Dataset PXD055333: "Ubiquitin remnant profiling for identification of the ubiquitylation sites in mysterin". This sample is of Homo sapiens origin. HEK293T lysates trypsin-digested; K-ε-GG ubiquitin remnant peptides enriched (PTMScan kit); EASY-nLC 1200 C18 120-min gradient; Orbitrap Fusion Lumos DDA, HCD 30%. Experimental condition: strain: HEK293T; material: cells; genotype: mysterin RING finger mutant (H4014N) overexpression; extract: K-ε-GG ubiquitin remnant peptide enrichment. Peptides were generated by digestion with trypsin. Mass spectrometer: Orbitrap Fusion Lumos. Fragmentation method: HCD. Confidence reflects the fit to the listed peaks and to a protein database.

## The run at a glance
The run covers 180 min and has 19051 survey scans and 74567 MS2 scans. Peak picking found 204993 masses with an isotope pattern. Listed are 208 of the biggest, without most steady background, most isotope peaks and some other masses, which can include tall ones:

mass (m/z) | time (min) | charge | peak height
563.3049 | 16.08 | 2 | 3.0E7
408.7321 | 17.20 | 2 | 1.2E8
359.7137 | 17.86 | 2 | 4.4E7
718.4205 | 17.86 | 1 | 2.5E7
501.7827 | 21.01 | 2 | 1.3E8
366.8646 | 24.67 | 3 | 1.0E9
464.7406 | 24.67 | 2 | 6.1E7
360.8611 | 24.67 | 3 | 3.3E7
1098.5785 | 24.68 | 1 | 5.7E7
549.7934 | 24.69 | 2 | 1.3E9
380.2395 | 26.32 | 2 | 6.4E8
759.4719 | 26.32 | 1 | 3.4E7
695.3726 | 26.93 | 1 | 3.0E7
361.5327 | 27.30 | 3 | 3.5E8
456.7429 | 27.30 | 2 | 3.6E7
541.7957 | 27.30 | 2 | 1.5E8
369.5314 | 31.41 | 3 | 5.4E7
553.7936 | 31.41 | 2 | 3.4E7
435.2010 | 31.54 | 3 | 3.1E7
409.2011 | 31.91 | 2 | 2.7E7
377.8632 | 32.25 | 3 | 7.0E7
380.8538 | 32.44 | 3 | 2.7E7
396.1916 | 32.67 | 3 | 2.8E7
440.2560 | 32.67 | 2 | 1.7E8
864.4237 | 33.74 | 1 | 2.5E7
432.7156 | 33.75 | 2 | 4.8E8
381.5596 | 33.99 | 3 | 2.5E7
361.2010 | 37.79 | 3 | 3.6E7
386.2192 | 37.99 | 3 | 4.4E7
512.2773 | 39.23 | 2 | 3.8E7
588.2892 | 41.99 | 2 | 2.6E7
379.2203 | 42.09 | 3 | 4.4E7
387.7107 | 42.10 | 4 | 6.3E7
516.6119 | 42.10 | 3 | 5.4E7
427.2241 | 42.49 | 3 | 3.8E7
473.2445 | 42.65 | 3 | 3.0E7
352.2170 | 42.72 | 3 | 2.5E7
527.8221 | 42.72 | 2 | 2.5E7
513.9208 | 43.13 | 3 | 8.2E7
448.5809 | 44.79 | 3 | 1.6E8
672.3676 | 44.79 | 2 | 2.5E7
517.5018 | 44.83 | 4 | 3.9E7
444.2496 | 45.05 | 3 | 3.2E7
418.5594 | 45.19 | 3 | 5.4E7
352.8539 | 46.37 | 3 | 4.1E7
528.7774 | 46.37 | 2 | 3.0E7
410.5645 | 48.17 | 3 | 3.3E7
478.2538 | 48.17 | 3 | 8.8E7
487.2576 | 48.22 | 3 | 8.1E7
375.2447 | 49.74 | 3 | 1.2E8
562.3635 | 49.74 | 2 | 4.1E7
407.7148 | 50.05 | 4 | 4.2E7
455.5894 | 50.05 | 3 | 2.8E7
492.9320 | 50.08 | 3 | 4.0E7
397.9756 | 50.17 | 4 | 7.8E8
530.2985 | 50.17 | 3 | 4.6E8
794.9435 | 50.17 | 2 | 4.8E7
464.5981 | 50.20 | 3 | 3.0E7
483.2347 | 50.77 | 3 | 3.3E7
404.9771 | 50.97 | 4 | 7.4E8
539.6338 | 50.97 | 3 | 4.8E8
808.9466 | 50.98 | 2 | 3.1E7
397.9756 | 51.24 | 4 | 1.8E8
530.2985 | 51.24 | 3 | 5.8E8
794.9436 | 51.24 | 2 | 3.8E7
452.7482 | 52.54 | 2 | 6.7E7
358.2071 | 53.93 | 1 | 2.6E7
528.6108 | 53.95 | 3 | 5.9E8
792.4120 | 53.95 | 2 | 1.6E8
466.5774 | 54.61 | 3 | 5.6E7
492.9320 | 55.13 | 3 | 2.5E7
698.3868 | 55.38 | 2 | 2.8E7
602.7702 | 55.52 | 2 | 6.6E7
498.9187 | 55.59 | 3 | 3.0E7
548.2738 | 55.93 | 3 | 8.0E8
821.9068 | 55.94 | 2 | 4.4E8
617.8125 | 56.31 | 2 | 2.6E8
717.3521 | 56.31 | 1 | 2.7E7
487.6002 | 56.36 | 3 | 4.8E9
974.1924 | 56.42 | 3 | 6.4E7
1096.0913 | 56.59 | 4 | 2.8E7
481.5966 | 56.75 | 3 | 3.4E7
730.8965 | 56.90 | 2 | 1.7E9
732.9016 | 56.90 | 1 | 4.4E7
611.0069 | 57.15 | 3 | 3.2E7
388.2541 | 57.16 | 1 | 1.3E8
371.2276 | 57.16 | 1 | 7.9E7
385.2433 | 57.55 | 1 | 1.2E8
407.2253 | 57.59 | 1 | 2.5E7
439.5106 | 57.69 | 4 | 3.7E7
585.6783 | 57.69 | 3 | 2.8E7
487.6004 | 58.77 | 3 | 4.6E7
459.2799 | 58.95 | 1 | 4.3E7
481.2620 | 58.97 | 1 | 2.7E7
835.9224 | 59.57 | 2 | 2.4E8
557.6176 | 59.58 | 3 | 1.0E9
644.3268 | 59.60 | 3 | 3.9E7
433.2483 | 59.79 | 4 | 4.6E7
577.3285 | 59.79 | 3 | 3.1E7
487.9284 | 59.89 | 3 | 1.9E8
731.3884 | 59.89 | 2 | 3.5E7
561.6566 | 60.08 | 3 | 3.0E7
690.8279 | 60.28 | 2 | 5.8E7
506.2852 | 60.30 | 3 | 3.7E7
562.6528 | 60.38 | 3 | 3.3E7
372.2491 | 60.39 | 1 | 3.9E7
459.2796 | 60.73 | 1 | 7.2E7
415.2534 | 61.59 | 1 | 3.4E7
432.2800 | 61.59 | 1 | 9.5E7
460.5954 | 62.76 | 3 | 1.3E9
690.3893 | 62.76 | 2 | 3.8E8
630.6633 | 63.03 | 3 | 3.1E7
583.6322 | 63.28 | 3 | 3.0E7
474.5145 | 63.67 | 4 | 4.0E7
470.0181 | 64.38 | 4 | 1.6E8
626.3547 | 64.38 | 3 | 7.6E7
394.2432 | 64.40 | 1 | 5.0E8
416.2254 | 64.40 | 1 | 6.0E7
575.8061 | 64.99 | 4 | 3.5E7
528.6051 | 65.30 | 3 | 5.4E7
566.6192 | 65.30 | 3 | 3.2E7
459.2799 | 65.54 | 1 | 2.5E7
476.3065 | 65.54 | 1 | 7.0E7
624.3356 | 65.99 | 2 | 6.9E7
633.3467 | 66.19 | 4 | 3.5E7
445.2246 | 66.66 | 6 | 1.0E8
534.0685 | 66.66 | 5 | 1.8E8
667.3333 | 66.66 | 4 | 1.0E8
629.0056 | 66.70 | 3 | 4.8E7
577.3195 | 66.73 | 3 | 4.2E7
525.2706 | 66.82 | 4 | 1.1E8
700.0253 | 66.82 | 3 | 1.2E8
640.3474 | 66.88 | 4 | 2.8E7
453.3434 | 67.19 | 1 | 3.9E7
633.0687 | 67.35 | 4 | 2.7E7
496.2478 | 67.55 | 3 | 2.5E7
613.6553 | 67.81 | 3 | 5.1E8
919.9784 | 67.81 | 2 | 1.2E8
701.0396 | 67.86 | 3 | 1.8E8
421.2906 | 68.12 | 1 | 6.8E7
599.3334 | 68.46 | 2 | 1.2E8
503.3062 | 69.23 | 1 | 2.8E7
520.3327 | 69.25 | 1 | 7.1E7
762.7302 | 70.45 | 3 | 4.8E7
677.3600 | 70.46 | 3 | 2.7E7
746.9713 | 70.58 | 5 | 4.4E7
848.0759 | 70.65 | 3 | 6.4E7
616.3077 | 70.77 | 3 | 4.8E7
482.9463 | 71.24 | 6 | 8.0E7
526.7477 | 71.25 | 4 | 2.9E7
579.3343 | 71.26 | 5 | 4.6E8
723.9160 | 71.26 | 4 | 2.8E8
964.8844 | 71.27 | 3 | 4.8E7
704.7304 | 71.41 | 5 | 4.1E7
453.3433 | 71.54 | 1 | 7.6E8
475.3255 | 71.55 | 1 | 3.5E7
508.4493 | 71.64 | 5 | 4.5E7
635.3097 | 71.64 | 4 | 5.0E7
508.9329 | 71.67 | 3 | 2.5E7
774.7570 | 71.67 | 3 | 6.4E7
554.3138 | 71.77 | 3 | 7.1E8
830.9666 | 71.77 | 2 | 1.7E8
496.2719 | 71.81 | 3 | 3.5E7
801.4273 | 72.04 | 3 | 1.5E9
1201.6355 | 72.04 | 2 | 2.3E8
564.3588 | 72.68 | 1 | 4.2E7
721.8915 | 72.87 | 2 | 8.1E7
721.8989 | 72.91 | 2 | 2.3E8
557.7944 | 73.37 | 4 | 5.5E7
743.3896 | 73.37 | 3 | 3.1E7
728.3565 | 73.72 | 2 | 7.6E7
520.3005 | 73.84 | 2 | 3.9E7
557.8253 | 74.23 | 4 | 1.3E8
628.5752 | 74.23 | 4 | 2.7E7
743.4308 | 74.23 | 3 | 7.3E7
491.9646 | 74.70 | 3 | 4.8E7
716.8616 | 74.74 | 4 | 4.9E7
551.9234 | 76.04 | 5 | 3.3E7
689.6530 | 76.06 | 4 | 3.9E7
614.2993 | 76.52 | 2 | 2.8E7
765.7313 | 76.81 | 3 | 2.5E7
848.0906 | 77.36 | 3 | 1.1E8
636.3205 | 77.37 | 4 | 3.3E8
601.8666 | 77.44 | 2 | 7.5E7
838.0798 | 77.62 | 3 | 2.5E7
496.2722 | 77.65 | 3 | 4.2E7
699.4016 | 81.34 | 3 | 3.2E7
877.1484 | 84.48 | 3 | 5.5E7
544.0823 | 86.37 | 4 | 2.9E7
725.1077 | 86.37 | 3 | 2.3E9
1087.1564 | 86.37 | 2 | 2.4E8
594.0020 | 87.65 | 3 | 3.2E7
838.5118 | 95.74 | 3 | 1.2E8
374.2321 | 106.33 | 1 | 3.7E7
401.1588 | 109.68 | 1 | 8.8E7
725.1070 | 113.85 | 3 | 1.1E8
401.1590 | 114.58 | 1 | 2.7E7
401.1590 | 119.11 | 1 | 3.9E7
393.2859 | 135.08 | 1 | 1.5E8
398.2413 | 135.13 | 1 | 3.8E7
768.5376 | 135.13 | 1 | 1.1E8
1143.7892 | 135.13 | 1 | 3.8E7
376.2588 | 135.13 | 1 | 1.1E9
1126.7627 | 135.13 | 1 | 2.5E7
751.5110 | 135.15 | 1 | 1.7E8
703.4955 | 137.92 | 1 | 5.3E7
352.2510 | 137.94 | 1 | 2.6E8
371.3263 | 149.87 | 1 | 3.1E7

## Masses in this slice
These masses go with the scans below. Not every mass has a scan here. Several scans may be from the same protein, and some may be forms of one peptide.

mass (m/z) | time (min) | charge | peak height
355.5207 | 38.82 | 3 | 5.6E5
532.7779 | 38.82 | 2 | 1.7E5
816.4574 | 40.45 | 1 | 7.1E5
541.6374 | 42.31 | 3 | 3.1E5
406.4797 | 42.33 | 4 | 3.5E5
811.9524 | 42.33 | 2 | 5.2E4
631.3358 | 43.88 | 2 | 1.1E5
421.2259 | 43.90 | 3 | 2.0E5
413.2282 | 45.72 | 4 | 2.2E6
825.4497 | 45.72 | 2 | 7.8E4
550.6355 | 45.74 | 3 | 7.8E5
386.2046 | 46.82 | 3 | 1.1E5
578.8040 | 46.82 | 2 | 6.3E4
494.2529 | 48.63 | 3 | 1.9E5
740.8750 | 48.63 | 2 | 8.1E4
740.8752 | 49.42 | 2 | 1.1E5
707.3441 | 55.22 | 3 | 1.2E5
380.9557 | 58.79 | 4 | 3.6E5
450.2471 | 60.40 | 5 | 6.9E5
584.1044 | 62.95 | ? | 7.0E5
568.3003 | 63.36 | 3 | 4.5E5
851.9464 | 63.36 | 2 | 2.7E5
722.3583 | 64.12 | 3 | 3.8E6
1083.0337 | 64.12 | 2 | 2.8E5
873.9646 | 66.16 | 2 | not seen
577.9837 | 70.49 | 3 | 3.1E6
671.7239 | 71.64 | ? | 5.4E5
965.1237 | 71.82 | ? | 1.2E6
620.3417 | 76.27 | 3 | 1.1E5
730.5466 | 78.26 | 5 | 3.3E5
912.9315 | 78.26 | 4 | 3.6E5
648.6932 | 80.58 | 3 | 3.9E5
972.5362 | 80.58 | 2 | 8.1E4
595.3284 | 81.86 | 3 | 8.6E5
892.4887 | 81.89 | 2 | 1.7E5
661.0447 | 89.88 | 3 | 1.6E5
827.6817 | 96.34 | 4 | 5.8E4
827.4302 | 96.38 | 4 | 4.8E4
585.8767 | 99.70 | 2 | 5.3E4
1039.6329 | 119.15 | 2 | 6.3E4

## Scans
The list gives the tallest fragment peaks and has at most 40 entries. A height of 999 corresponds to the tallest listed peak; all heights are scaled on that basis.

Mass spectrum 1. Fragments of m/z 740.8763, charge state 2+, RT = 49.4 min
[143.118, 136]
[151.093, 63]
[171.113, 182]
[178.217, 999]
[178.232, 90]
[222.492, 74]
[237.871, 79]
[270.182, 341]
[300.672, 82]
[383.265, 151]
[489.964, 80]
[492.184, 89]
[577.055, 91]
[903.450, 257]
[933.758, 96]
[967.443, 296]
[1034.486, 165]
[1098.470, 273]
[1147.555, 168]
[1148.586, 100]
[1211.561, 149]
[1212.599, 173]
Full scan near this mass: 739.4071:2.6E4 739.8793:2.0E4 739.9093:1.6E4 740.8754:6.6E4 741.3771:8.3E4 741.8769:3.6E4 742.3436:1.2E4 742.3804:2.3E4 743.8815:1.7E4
Fragment ions: {"967.443": "y7", "1211.561": "y9 +LM", "171.113": "b2 +AV", "270.182": "b3 +V", "383.265": "b4 +L", "903.450": "y7-CH4SO", "1034.486": "y8-CH4SO", "143.118": "a2"}
Proposed peptide: AVVLMGK[GG]NTM[Oxidation]MR (0.45); else AVVLMGK[GG]NTMM[Oxidation]R (0.45)

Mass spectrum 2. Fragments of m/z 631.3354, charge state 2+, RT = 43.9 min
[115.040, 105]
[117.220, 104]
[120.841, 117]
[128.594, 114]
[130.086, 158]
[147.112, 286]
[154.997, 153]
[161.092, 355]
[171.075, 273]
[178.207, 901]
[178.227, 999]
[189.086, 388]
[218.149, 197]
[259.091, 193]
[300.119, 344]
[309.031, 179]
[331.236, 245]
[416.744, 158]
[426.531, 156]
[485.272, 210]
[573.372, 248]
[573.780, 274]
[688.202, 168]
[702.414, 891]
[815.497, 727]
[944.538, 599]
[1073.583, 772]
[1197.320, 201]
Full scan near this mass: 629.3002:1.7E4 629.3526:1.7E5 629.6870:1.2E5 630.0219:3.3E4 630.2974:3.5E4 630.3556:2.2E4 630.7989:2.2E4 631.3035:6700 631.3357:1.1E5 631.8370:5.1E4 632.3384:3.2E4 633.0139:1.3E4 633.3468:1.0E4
Fragment ions: {"147.112": "y1 +K", "218.149": "y2 +A", "331.236": "y3 +L", "573.372": "y4 +K[GG]", "702.414": "y5 +E", "815.497": "y6 +I", "944.538": "y7 +E", "1073.583": "y8 +E", "189.086": "b2 +TS", "130.086": "y1-NH3", "171.075": "b2-H2O", "300.119": "b3-H2O", "161.092": "a2", "259.091": "internal EE", "485.272": "internal IEK[GG]"}
Proposed peptide: TSEEIEK[GG]LAK (0.99)

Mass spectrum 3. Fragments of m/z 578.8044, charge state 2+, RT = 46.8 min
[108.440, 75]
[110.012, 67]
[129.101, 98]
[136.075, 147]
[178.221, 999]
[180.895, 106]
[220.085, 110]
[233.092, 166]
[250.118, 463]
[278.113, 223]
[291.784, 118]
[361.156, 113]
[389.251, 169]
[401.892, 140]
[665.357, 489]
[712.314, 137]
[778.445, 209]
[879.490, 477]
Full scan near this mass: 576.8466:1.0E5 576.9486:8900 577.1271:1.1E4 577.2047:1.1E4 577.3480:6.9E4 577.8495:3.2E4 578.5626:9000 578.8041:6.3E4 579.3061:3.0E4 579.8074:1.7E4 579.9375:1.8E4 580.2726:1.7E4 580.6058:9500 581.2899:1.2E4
Fragment ions: {"389.251": "y2 +K[GG]K", "665.357": "y4 +FE", "778.445": "y5 +I", "879.490": "y6 +T", "278.113": "b2 +NY", "129.101": "y1-H2O", "361.156": "b3-H2O", "250.118": "a2", "136.075": "Y immonium"}
Proposed peptide: NYTIFEK[GG]K (0.95)

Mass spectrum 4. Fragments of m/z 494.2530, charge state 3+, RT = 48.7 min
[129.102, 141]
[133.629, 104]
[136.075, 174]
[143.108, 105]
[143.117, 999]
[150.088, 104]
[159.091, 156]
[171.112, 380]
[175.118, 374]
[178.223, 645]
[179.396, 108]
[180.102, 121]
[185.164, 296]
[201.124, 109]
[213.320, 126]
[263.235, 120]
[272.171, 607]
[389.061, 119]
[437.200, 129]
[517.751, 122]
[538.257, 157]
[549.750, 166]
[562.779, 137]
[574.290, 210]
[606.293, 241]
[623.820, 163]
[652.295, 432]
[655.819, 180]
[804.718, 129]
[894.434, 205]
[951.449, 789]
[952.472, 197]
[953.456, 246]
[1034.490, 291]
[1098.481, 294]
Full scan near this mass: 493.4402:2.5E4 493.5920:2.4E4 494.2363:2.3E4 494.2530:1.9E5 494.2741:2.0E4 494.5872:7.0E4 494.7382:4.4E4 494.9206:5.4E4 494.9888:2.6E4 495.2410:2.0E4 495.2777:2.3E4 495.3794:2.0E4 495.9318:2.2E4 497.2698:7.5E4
Fragment ions: {"175.118": "y1 +R", "437.200": "y3 +MM", "538.257": "y4 +T", "652.295": "y5 +N", "894.434": "y6 +K[GG]", "951.449": "y7 +G", "1098.481": "y8 +M[Oxidation]", "549.750": "y8 2+", "606.293": "y9 2+ +L", "655.819": "y10 2+ +V", "171.112": "b2 +AV", "1034.490": "y8-CH4SO", "517.751": "y8-CH4SO 2+", "574.290": "y9-CH4SO 2+", "623.820": "y10-CH4SO 2+", "143.117": "a2"}
Proposed peptide: AVVLM[Oxidation]GK[GG]NTMMR (0.99)

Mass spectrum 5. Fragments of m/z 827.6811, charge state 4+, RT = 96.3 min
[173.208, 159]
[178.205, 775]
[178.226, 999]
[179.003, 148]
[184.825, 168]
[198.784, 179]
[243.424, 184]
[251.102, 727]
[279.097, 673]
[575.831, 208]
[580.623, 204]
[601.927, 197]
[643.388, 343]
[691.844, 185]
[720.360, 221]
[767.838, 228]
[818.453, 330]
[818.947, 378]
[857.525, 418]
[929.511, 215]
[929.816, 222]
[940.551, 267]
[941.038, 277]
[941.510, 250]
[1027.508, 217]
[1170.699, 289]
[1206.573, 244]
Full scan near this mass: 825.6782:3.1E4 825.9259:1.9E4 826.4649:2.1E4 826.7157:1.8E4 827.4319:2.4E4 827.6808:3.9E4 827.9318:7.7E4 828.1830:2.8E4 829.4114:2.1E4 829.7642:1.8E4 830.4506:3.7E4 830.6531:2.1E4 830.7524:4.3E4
Fragment ions: {"643.388": "y6", "857.525": "y8 +TI", "1170.699": "y10 +AK[GG]", "940.551": "y17 2+", "929.816": "y25 3+", "279.097": "b2 +DY", "251.102": "a2"}
Proposed peptide: DYIQSTMETEKTPQGLSNLAK[GG]TIGQVLAR selected as M+1 (0.60); else something else (0.40)

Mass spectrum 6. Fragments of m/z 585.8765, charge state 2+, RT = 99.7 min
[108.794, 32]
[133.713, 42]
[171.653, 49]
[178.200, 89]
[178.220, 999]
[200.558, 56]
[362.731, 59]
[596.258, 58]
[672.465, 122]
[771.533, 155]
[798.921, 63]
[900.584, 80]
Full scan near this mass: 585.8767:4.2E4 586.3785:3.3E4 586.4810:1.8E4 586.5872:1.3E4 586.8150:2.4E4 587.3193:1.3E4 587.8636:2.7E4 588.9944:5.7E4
Fragment ions: {"672.465": "y6", "771.533": "y7 +V"}
Proposed peptide: SALQVLVSILK (0.60); else something else (0.40)

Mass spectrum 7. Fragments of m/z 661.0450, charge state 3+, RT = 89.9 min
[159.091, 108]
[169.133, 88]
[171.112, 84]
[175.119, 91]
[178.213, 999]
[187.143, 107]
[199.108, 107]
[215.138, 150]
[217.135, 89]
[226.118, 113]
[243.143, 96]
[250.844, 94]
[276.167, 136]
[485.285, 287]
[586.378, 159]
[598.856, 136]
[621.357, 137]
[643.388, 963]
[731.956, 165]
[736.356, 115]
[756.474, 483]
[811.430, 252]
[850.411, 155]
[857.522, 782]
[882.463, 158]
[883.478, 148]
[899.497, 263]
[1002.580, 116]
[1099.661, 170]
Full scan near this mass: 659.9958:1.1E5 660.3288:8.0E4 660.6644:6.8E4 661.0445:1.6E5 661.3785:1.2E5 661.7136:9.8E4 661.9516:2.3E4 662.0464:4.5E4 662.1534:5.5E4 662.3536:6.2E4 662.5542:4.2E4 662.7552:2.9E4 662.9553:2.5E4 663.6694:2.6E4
Fragment ions: {"175.119": "y1 +R", "643.388": "y6", "756.474": "y7 +I", "857.522": "y8 +T", "1099.661": "y9 +K[GG]", "199.108": "b2 +TP", "811.430": "b8", "882.463": "b9 +A", "171.112": "a2", "187.143": "internal TI-CO", "215.138": "internal TI", "226.118": "internal PQ"}
Proposed peptide: TPQGLSNLAK[GG]TIGQVLAR (0.90)

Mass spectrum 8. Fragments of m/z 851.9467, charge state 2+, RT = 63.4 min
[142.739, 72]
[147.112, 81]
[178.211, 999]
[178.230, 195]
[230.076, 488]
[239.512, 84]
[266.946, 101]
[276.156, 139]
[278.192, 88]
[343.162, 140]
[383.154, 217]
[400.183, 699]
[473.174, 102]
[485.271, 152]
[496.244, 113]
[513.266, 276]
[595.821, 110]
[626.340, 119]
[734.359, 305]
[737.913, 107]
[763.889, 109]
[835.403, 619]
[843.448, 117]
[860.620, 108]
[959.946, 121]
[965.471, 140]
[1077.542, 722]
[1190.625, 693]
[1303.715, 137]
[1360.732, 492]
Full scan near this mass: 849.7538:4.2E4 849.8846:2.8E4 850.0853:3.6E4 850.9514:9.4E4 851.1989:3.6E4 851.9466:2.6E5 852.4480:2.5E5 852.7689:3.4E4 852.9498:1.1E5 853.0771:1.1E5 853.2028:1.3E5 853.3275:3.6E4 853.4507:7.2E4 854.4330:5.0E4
Fragment ions: {"147.112": "y1 +K", "276.156": "y2 +E", "734.359": "y6", "835.403": "y7 +T", "1077.542": "y8 +K[GG]", "1190.625": "y9 +I", "595.821": "y9 2+", "1303.715": "y10 +I", "1360.732": "y11 +G", "230.076": "b2 +DN", "343.162": "b3 +L", "400.183": "b4 +G", "513.266": "b5 +I", "626.340": "b6 +I", "485.271": "b8 2+ +K[GG]T", "383.154": "b4-NH3", "496.244": "b5-NH3", "843.448": "parent-NH3 2+"}
Proposed peptide: DNLGIIK[GG]TSEEIEK (0.99)

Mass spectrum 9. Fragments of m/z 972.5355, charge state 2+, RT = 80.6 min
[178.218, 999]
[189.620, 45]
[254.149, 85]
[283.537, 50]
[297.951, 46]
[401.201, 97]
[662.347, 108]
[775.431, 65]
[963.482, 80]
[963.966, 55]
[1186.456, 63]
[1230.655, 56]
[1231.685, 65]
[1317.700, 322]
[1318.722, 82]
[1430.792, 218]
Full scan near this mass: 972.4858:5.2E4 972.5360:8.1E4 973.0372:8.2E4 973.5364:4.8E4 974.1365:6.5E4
Fragment ions: {"662.347": "y5", "775.431": "y6 +I", "1230.655": "y10", "1317.700": "y11 +S", "1430.792": "y12 +L", "401.201": "b4", "254.149": "b3-H2O"}
Proposed peptide: GTIEILSDVQLIK[GG]TGDK (0.85); else something else (0.15)

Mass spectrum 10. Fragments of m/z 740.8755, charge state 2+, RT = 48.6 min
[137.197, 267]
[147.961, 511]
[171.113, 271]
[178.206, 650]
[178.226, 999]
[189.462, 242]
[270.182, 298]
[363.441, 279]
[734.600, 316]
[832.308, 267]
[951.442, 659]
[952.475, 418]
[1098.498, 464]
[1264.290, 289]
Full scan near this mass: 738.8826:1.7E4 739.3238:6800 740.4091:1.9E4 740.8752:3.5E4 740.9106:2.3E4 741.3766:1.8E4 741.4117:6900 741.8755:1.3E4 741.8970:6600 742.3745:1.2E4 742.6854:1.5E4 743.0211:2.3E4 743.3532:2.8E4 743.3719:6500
Same neutral mass as scan 4, at another charge and at about the same time. Recurring here: scan 4's b2, y7 and y8.
Fragment ions: {"951.442": "y7", "1098.498": "y8 +M[Oxidation]", "171.113": "b2 +AV", "270.182": "b3 +V"}
Proposed peptide: AVVLM[Oxidation]GK[GG]NTMMR (0.90)

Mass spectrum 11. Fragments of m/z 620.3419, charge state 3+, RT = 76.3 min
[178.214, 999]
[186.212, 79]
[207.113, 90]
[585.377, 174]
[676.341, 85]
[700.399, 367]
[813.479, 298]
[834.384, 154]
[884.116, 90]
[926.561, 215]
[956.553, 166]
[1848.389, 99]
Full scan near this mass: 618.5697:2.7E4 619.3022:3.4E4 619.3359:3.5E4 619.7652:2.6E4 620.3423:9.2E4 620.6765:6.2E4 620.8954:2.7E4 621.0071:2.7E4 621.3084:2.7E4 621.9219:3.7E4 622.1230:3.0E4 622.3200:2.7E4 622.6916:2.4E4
Fragment ions: {"585.377": "y4", "700.399": "y5 +D", "813.479": "y6 +I", "926.561": "y7 +I", "834.384": "b7"}
Proposed peptide: YC[Carbamidomethyl]PNSVLVIIDVK[GG]PK (0.80); else YC[Carbamidomethyl]PNSVLVIIDVKPK[GG] (0.05)

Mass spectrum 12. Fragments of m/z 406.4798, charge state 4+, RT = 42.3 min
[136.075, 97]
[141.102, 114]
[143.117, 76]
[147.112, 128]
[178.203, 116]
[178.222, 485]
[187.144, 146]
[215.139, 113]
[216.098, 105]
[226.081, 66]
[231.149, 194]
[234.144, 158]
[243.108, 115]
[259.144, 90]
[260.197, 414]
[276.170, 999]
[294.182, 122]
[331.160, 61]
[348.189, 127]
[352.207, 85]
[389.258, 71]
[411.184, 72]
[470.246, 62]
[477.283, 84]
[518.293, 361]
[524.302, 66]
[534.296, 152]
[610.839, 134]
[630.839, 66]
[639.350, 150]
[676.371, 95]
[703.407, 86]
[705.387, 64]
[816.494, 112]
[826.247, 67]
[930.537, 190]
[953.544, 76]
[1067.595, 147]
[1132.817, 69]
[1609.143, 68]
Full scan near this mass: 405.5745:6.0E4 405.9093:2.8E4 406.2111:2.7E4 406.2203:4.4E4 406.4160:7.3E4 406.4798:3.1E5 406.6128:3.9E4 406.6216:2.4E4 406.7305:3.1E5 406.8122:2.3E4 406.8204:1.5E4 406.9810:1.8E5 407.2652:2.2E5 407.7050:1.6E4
Fragment ions: {"147.112": "y1 +K", "234.144": "y2 +S", "348.189": "y3 +N", "518.293": "y5 +GL", "930.537": "y8 +GLK[GG]", "1067.595": "y9 +H", "534.296": "y9 2+", "215.139": "b2 +IT", "331.160": "y3-NH3", "639.350": "y11-NH3 2+", "187.144": "a2"}
Proposed peptide: ITNQVHGLK[GG]GLNSK (0.99)

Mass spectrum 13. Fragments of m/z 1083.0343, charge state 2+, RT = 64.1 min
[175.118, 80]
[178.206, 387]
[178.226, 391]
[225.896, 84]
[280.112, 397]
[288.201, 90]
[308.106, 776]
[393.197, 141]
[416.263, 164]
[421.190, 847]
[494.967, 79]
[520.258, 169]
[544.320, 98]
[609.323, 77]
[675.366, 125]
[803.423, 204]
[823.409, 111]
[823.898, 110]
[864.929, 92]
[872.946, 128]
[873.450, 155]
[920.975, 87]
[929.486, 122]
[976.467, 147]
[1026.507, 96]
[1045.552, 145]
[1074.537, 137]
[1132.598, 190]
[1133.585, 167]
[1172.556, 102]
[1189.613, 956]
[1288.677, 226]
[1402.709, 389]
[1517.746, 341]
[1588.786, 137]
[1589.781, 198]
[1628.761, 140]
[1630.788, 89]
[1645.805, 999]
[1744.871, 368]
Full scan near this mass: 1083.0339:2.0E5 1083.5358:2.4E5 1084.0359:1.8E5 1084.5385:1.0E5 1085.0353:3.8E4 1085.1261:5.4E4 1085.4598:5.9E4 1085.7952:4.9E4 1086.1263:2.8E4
Fragment ions: {"175.118": "y1 +R", "288.201": "y2 +I", "416.263": "y3 +Q", "544.320": "y4 +Q", "675.366": "y5 +M", "803.423": "y6 +Q", "1045.552": "y7 +K[GG]", "1132.598": "y8 +S", "1189.613": "y9 +G", "1288.677": "y10 +V", "1402.709": "y11 +N", "1517.746": "y12 +D", "1588.786": "y13 +A", "1645.805": "y14 +G", "823.409": "y14 2+", "1744.871": "y15 +V", "872.946": "y15 2+", "929.486": "y16 2+ +I", "308.106": "b2 +C[Carbamidomethyl]F", "421.190": "b3 +I", "520.258": "b4 +V", "976.467": "b9", "1628.761": "y14-NH3", "920.975": "y16-NH3 2+", "280.112": "a2", "393.197": "a3", "1074.537": "parent-NH3 2+", "873.450": "y15 2+ isotope", "1589.781": "y13 isotope"}
Proposed peptide: C[Carbamidomethyl]FIVGADNVGSK[GG]QMQQIR (0.99)

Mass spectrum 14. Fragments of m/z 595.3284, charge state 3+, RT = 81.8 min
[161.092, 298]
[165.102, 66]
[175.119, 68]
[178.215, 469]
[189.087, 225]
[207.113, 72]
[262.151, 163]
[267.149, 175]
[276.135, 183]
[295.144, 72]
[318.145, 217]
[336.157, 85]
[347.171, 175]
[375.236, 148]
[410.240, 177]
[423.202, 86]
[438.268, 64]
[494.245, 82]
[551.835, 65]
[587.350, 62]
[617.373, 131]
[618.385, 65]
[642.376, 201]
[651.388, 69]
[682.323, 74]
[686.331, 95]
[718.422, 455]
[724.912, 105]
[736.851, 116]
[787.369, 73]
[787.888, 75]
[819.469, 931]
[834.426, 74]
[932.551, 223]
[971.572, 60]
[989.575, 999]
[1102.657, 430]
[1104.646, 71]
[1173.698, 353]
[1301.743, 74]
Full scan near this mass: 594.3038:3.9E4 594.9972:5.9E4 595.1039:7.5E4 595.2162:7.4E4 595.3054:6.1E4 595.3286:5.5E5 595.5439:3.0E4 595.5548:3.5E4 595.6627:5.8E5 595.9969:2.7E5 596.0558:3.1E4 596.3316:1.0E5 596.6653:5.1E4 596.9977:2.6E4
Fragment ions: {"175.119": "y1 +R", "262.151": "y2 +S", "375.236": "y3 +I", "617.373": "y4 +K[GG]", "718.422": "y5 +T", "819.469": "y6 +T", "410.240": "y6 2+", "932.551": "y7 +I", "989.575": "y8 +G", "1102.657": "y9 +L", "551.835": "y9 2+", "1173.698": "y10 +A", "587.350": "y10 2+", "1301.743": "y11 +Q", "651.388": "y11 2+", "724.912": "y12 2+ +F", "189.087": "b2 +TS", "336.157": "b3 +F", "682.323": "b6 +FQA", "971.572": "y8-H2O", "642.376": "y11-H2O 2+", "318.145": "b3-H2O", "834.426": "b8-H2O", "161.092": "a2", "267.149": "internal FF-CO", "276.135": "internal FQ", "295.144": "internal FF", "347.171": "internal FQA", "423.202": "internal FFQ"}
Proposed peptide: TSFFQALGITTK[GG]ISR (0.99)

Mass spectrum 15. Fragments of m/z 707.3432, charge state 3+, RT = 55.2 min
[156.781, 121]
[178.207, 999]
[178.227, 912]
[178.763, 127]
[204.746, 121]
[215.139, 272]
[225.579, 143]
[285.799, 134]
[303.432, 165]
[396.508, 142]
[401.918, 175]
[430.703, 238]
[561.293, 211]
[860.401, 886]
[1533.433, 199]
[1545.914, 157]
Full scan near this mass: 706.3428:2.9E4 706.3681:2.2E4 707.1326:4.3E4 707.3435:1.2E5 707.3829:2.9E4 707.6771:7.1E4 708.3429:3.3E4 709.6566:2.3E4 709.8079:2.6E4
Fragment ions: {"561.293": "y5", "860.401": "y8 +PDS", "430.703": "y8 2+", "215.139": "a2"}
Proposed peptide: ELASK[GG]QVQFDPDSPETSK (0.60); else something else (0.40)

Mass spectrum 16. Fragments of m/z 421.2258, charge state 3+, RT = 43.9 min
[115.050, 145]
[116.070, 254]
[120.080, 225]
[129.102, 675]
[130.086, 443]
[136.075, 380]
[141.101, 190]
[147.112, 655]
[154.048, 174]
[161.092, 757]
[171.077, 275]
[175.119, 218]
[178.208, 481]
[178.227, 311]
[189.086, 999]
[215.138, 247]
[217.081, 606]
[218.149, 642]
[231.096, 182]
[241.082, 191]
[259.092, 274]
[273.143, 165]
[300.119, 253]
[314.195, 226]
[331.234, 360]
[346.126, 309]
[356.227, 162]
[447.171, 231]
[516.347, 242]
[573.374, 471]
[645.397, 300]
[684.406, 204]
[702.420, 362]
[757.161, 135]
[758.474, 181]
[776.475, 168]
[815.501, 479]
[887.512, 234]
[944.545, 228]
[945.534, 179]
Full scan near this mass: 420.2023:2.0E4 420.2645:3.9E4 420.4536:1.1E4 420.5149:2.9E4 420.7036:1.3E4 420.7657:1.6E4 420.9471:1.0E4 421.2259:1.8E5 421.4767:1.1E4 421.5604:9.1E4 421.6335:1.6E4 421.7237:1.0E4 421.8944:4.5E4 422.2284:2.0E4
Same neutral mass as scan 2, at another charge and at about the same time. The peaks in common include that scan's b2, y1, y2, y3, y4, y5, y6 and y7.
Fragment ions: {"147.112": "y1 +K", "218.149": "y2 +A", "331.234": "y3 +L", "573.374": "y4 +K[GG]", "702.420": "y5 +E", "815.501": "y6 +I", "944.545": "y7 +E", "189.086": "b2 +TS", "447.171": "b4 +EE", "129.102": "y1-H2O", "130.086": "y1-NH3", "684.406": "y5-H2O", "171.077": "b2-H2O", "300.119": "b3-H2O", "161.092": "a2", "217.081": "internal SE", "231.096": "internal EE-CO", "241.082": "internal EE-H2O", "259.092": "internal EE", "346.126": "internal SEE", "356.227": "internal K[GG]L"}
Proposed peptide: TSEEIEK[GG]LAK (0.99)

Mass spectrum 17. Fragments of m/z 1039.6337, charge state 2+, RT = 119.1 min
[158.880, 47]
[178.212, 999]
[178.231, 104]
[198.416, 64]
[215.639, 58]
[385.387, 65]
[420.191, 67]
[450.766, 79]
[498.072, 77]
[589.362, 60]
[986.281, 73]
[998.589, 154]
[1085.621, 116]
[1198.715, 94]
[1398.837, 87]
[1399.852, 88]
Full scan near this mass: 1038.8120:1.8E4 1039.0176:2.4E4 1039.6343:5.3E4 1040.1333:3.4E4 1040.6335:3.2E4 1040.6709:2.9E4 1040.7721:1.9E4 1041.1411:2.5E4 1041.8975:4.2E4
Fragment ions: {"998.589": "y10", "1085.621": "y11 +S", "1198.715": "y12 +L", "1398.837": "y14 +SL", "1399.852": "y14 isotope"}
Proposed peptide: TLAPLLASLLSPGSVLVLSAR (0.60); else something else (0.40)

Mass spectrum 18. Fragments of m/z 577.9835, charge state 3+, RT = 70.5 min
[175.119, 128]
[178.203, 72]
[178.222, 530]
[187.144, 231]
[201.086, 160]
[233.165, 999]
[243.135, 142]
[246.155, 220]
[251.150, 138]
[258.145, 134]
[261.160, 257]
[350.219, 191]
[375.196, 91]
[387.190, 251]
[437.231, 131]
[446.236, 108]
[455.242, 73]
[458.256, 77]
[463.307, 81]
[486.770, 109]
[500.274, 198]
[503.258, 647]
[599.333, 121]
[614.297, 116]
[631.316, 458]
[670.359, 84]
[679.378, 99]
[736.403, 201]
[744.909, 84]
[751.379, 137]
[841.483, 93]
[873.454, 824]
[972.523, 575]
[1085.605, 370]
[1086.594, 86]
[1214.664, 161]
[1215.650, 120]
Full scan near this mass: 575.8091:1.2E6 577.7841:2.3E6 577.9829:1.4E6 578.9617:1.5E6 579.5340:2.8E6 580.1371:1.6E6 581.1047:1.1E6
Fragment ions: {"175.119": "y1 +R", "246.155": "y2 +A", "375.196": "y3 +E", "446.236": "y4 +A", "503.258": "y5 +G", "631.316": "y6 +Q", "873.454": "y7 +K[GG]", "437.231": "y7 2+", "972.523": "y8 +V", "486.770": "y8 2+", "1085.605": "y9 +L", "736.403": "y13 2+", "261.160": "b2 +FL", "679.378": "b12 2+", "841.483": "b8-H2O", "233.165": "a2", "201.086": "internal AE", "243.135": "internal LE", "258.145": "internal LSG", "387.190": "internal SGLE"}
Proposed peptide: FLSGLELVK[GG]QGAEAR (0.99)

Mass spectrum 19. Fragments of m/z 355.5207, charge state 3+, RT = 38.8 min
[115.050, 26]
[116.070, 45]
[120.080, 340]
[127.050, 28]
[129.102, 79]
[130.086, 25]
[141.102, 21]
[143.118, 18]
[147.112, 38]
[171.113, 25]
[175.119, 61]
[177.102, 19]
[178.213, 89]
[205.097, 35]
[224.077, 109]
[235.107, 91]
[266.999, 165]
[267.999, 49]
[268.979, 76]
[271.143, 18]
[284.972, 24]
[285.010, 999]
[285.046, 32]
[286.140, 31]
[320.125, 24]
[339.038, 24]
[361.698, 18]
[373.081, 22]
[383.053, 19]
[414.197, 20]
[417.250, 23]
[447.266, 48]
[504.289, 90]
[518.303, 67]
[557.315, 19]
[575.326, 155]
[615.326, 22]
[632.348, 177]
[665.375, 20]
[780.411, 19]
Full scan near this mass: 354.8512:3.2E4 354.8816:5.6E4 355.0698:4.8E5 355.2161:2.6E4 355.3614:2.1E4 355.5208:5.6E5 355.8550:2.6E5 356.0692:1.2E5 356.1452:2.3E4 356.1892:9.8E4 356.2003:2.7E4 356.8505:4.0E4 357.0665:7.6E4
Fragment ions: {"175.119": "y1 +R", "504.289": "y3 +SK[GG]", "575.326": "y4 +A", "632.348": "y5 +G", "171.113": "b2 +LG", "286.140": "b3 +D", "557.315": "y4-H2O", "615.326": "y5-NH3", "143.118": "a2", "320.125": "internal GDF", "120.080": "F immonium"}
Proposed peptide: LGDFGASK[GG]R (0.99)

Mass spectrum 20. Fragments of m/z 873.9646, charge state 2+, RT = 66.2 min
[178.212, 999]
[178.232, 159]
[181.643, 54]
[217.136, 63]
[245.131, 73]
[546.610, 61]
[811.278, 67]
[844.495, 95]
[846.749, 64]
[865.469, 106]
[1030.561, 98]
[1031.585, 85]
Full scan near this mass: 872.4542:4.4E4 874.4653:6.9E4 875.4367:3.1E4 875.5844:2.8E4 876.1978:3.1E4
Fragment ions: {"844.495": "y7", "1030.561": "y8 +W", "245.131": "b2 +ML", "217.136": "a2"}
Proposed peptide: MLETK[GG]WSLLQQQK (0.90)

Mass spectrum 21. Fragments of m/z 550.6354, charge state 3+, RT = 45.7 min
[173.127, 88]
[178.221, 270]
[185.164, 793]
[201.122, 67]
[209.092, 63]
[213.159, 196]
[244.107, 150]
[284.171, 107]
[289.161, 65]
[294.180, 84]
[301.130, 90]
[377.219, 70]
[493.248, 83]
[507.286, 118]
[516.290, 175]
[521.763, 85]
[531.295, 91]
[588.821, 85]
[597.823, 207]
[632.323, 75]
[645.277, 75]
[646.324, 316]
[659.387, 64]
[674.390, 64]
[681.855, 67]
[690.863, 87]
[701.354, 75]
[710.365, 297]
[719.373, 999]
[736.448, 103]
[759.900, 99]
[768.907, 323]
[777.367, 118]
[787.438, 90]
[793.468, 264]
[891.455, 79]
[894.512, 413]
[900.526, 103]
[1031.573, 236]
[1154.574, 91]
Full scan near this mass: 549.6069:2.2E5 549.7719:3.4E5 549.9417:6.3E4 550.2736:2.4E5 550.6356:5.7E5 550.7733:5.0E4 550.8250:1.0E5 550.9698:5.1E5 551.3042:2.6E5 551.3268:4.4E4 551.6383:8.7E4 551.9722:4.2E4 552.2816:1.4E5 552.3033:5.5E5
Fragment ions: {"284.171": "y2 +HK", "736.448": "y5 +PK[GG]L", "793.468": "y6 +G", "894.512": "y7 +T", "1031.573": "y8 +H", "516.290": "y8 2+", "597.823": "y9 2+ +Y", "690.863": "y10 2+ +W", "719.373": "y11 2+ +G", "768.907": "y12 2+ +V", "213.159": "b2 +IV", "507.286": "y8-H2O 2+", "588.821": "y9-H2O 2+", "681.855": "y10-H2O 2+", "710.365": "y11-H2O 2+", "759.900": "y12-H2O 2+", "185.164": "a2", "244.107": "internal GW", "301.130": "internal YH"}
Proposed peptide: IVGWYHTGPK[GG]LHK (0.98)

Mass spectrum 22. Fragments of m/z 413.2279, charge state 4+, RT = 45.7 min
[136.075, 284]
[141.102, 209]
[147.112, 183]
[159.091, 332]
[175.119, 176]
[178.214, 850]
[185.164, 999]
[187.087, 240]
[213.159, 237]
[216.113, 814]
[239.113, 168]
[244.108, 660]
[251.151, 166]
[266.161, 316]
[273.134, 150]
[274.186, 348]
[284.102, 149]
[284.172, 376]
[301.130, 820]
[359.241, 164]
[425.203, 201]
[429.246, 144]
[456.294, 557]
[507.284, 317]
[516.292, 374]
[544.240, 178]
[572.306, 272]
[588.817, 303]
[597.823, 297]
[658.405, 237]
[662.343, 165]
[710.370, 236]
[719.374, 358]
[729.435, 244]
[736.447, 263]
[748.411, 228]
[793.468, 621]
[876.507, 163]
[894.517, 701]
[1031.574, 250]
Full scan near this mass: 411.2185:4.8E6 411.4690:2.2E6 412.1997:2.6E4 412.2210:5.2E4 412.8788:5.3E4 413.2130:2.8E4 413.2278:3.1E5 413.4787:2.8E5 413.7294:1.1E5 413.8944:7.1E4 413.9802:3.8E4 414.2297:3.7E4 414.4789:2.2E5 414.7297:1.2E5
The same neutral mass as scan 21, at another charge and at about the same time. Recurring here: that scan's y2, y5, y6, y7, y8, y8 2+, y9 2+ and y11 2+.
Fragment ions: {"147.112": "y1 +K", "284.172": "y2 +H", "736.447": "y5 +PK[GG]L", "793.468": "y6 +G", "894.517": "y7 +T", "1031.574": "y8 +H", "516.292": "y8 2+", "597.823": "y9 2+ +Y", "719.374": "y11 2+ +GW", "213.159": "b2 +IV", "266.161": "y2-H2O", "876.507": "y7-H2O", "507.284": "y8-H2O 2+", "588.817": "y9-H2O 2+", "710.370": "y11-H2O 2+", "185.164": "a2", "216.113": "internal GW-CO", "239.113": "internal HT", "244.108": "internal GW", "251.151": "internal LH", "273.134": "internal YH-CO", "301.130": "internal YH", "136.075": "Y immonium", "159.091": "W immonium"}
Proposed peptide: IVGWYHTGPK[GG]LHK (0.99)

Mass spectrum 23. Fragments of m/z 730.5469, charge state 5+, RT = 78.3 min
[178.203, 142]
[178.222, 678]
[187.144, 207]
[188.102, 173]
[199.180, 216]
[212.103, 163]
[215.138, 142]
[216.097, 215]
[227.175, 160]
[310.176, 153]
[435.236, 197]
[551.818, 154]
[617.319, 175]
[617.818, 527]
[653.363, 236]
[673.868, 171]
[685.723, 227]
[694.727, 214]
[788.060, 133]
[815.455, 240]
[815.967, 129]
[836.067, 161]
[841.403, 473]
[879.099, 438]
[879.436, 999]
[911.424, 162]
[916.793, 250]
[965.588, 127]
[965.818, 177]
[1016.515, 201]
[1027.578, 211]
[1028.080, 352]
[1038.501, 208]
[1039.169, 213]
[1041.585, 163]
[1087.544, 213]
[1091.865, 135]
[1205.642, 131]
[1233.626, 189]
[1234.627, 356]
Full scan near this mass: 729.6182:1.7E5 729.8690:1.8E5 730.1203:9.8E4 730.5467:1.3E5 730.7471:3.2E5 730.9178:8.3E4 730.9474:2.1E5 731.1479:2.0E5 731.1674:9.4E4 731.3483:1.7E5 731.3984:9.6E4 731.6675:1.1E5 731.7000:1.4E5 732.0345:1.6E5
Fragment ions: {"310.176": "y2 +YK", "551.818": "y10 2+", "788.060": "y20 3+", "841.403": "y21 3+ +C[Carbamidomethyl]", "879.099": "y22 3+ +L", "916.793": "y23 3+ +L", "965.818": "y24 3+ +F", "216.097": "b2 +NT", "188.102": "a2", "879.436": "y22 3+ isotope"}
Proposed peptide: NTYGTGC[Carbamidomethyl]FLLC[Carbamidomethyl]NTGHK[GG]C[Carbamidomethyl]VFSDHGLLTTVAYK (0.85); else something else (0.15)

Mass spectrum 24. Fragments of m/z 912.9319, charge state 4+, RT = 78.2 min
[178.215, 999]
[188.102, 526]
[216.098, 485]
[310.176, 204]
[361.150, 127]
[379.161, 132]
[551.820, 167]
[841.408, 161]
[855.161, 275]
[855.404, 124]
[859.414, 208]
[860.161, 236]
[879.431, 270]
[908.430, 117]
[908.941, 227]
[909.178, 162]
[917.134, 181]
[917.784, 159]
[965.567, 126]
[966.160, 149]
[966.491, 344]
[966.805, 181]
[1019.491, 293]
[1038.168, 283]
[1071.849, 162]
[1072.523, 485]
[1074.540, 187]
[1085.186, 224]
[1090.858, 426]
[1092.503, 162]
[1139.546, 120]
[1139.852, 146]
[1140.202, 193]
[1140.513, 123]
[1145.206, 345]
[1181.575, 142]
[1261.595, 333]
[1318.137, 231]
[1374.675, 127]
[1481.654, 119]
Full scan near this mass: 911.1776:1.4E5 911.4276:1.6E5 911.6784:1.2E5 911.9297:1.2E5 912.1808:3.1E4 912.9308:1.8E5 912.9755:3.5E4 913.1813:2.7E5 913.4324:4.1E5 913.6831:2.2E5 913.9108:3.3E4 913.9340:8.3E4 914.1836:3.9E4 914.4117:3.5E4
The same neutral mass as scan 23, at another charge and at about the same time. Shared peaks include scan 23's b2, y2, y10 2+ and y21 3+.
Fragment ions: {"310.176": "y2 +YK", "965.567": "y9", "551.820": "y10 2+ +H", "1181.575": "y20 2+", "1261.595": "y21 2+ +C[Carbamidomethyl]", "841.408": "y21 3+", "1318.137": "y22 2+ +L", "1374.675": "y23 2+ +L", "1038.168": "y26 3+ +GC[Carbamidomethyl]F", "1071.849": "y27 3+ +T", "1090.858": "y28 3+ +G", "1145.206": "y29 3+ +Y", "216.098": "b2 +NT", "379.161": "b3 +Y", "361.150": "b3-H2O", "188.102": "a2", "908.430": "parent-H2O 4+"}
Proposed peptide: NTYGTGC[Carbamidomethyl]FLLC[Carbamidomethyl]NTGHK[GG]C[Carbamidomethyl]VFSDHGLLTTVAYK (0.90)

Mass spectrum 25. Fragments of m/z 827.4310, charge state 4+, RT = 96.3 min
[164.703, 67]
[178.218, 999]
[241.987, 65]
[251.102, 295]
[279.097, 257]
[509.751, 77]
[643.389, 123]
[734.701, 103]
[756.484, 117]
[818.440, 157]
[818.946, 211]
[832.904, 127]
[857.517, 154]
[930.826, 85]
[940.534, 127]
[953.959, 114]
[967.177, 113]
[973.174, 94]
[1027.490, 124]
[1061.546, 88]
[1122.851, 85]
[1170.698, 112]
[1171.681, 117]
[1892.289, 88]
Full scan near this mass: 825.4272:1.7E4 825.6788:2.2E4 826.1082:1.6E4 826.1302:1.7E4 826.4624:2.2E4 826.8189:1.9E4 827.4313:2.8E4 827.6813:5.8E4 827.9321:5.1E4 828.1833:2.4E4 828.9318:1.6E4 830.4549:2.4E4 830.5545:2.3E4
Against scan 7, this peptide measures about 1325.58 Da heavier. The peaks in common include scan 7's y6, y7 and y8.
Fragment ions: {"643.389": "y6", "756.484": "y7 +I", "857.517": "y8 +T", "1170.698": "y10 +AK[GG]", "940.534": "y17 2+", "279.097": "b2 +DY", "251.102": "a2"}
Proposed peptide: DYIQSTMETEKTPQGLSNLAK[GG]TIGQVLAR (0.60); else something else (0.40)

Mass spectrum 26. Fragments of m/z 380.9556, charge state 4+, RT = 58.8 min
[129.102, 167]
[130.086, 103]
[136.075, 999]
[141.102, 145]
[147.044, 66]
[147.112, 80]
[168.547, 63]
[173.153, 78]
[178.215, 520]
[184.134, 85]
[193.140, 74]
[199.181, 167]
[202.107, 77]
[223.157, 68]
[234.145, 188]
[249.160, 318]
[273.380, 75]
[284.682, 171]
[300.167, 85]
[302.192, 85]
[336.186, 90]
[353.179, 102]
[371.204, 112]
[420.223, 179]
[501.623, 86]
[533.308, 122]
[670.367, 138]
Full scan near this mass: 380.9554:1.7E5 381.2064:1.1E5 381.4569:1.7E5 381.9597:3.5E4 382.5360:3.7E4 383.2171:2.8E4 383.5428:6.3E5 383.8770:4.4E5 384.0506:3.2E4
Fragment ions: {"147.112": "y1 +K", "234.145": "y2 +S", "420.223": "y3 +W", "533.308": "y4 +I", "670.367": "y5 +H", "129.102": "y1-H2O", "130.086": "y1-NH3", "249.160": "a2", "136.075": "Y immonium"}
Proposed peptide: YLNK[GG]AFHIWSK (0.99)

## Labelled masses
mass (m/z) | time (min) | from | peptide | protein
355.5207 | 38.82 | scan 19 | LGDFGASK[GG]R | MAP3K3 (or a close relative)
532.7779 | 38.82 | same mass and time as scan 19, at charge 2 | LGDFGASK[GG]R | MAP3K3 (or a close relative)
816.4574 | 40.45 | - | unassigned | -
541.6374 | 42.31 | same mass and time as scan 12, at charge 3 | ITNQVHGLK[GG]GLNSK | PSMD7
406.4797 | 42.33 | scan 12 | ITNQVHGLK[GG]GLNSK | PSMD7
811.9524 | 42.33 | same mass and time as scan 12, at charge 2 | ITNQVHGLK[GG]GLNSK | PSMD7
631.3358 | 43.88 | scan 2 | TSEEIEK[GG]LAK | GK (or a close relative)
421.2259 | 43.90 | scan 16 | TSEEIEK[GG]LAK | GK (or a close relative)
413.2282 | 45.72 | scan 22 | IVGWYHTGPK[GG]LHK | PSMD7
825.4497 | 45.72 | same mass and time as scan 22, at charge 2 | IVGWYHTGPK[GG]LHK | PSMD7
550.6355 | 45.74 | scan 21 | IVGWYHTGPK[GG]LHK | PSMD7
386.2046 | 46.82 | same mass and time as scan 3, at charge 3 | NYTIFEK[GG]K | CRNKL1
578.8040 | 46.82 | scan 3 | NYTIFEK[GG]K | CRNKL1
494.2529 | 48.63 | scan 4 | AVVLM[Oxidation]GK[GG]NTMMR | RPLP0
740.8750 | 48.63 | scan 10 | AVVLM[Oxidation]GK[GG]NTMMR | RPLP0
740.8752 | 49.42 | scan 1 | AVVLMGK[GG]NTM[Oxidation]MR (site uncertain) | RPLP0
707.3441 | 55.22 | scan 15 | ELASK[GG]QVQFDPDSPETSK (uncertain) | MAP3K3, if the peptide is right
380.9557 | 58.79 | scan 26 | YLNK[GG]AFHIWSK | NCAPD3
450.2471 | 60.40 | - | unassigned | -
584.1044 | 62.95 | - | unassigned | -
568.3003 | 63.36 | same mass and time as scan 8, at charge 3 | DNLGIIK[GG]TSEEIEK | GK (or a close relative)
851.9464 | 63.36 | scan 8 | DNLGIIK[GG]TSEEIEK | GK (or a close relative)
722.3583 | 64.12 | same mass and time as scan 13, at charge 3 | C[Carbamidomethyl]FIVGADNVGSK[GG]QMQQIR | RPLP0 (or a close relative)
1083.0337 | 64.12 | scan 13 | C[Carbamidomethyl]FIVGADNVGSK[GG]QMQQIR | RPLP0 (or a close relative)
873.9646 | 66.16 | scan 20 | MLETK[GG]WSLLQQQK | KRT8 (or a close relative)
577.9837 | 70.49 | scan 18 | FLSGLELVK[GG]QGAEAR | TP53RK
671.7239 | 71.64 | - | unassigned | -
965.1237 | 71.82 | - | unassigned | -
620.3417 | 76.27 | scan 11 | YC[Carbamidomethyl]PNSVLVIIDVK[GG]PK (site uncertain) | PSMD7
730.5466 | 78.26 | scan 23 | NTYGTGC[Carbamidomethyl]FLLC[Carbamidomethyl]NTGHK[GG]C[Carbamidomethyl]VFSDHGLLTTVAYK | GK (or a close relative)
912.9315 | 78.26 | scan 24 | NTYGTGC[Carbamidomethyl]FLLC[Carbamidomethyl]NTGHK[GG]C[Carbamidomethyl]VFSDHGLLTTVAYK | GK (or a close relative)
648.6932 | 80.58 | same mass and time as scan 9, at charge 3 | GTIEILSDVQLIK[GG]TGDK | RPLP0 (or a close relative)
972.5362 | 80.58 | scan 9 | GTIEILSDVQLIK[GG]TGDK | RPLP0 (or a close relative)
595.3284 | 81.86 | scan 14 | TSFFQALGITTK[GG]ISR | RPLP0 (or a close relative)
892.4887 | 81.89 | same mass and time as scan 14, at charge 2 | TSFFQALGITTK[GG]ISR | RPLP0 (or a close relative)
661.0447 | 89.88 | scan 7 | TPQGLSNLAK[GG]TIGQVLAR | TP53RK
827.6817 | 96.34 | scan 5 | DYIQSTMETEKTPQGLSNLAK[GG]TIGQVLAR selected as M+1 (uncertain) | TP53RK, if the peptide is right
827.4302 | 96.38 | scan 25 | DYIQSTMETEKTPQGLSNLAK[GG]TIGQVLAR (uncertain) | TP53RK, if the peptide is right
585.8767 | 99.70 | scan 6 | SALQVLVSILK (uncertain) | NCAPD3, if the peptide is right
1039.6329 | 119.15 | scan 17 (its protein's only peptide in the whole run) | TLAPLLASLLSPGSVLVLSAR (uncertain) | SPR, if the peptide is right (rests on one peptide)

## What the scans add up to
- Scans 1, 4, 9, 10, 13 and 14: 4 peptides of Large ribosomal subunit protein uL10 (RPLP0, P05388). These scans cover residues 27-44, 51-62 and 135-166 of its 317 residues. 3 of the peptides could also come from a close relative.
- Scans 2, 8, 16, 23 and 24: 3 peptides of Glycerol kinase (GK, P32189). These scans cover residues 283-313 and 340-356 of its 559 residues. Each could also come from a close relative.
- Scans 7 and 18: 2 peptides of EKC/KEOPS complex subunit TP53RK (TP53RK, Q96S44). These scans cover residues 32-46 and 135-152 of its 253 residues. Scans 5 and 25 may belong here too.
- Scans 11, 12, 21 and 22: 3 peptides of 26S proteasome non-ATPase regulatory subunit 7 (PSMD7, P51665). These scans cover residues 91-103, 115-129 and 191-204 of its 324 residues.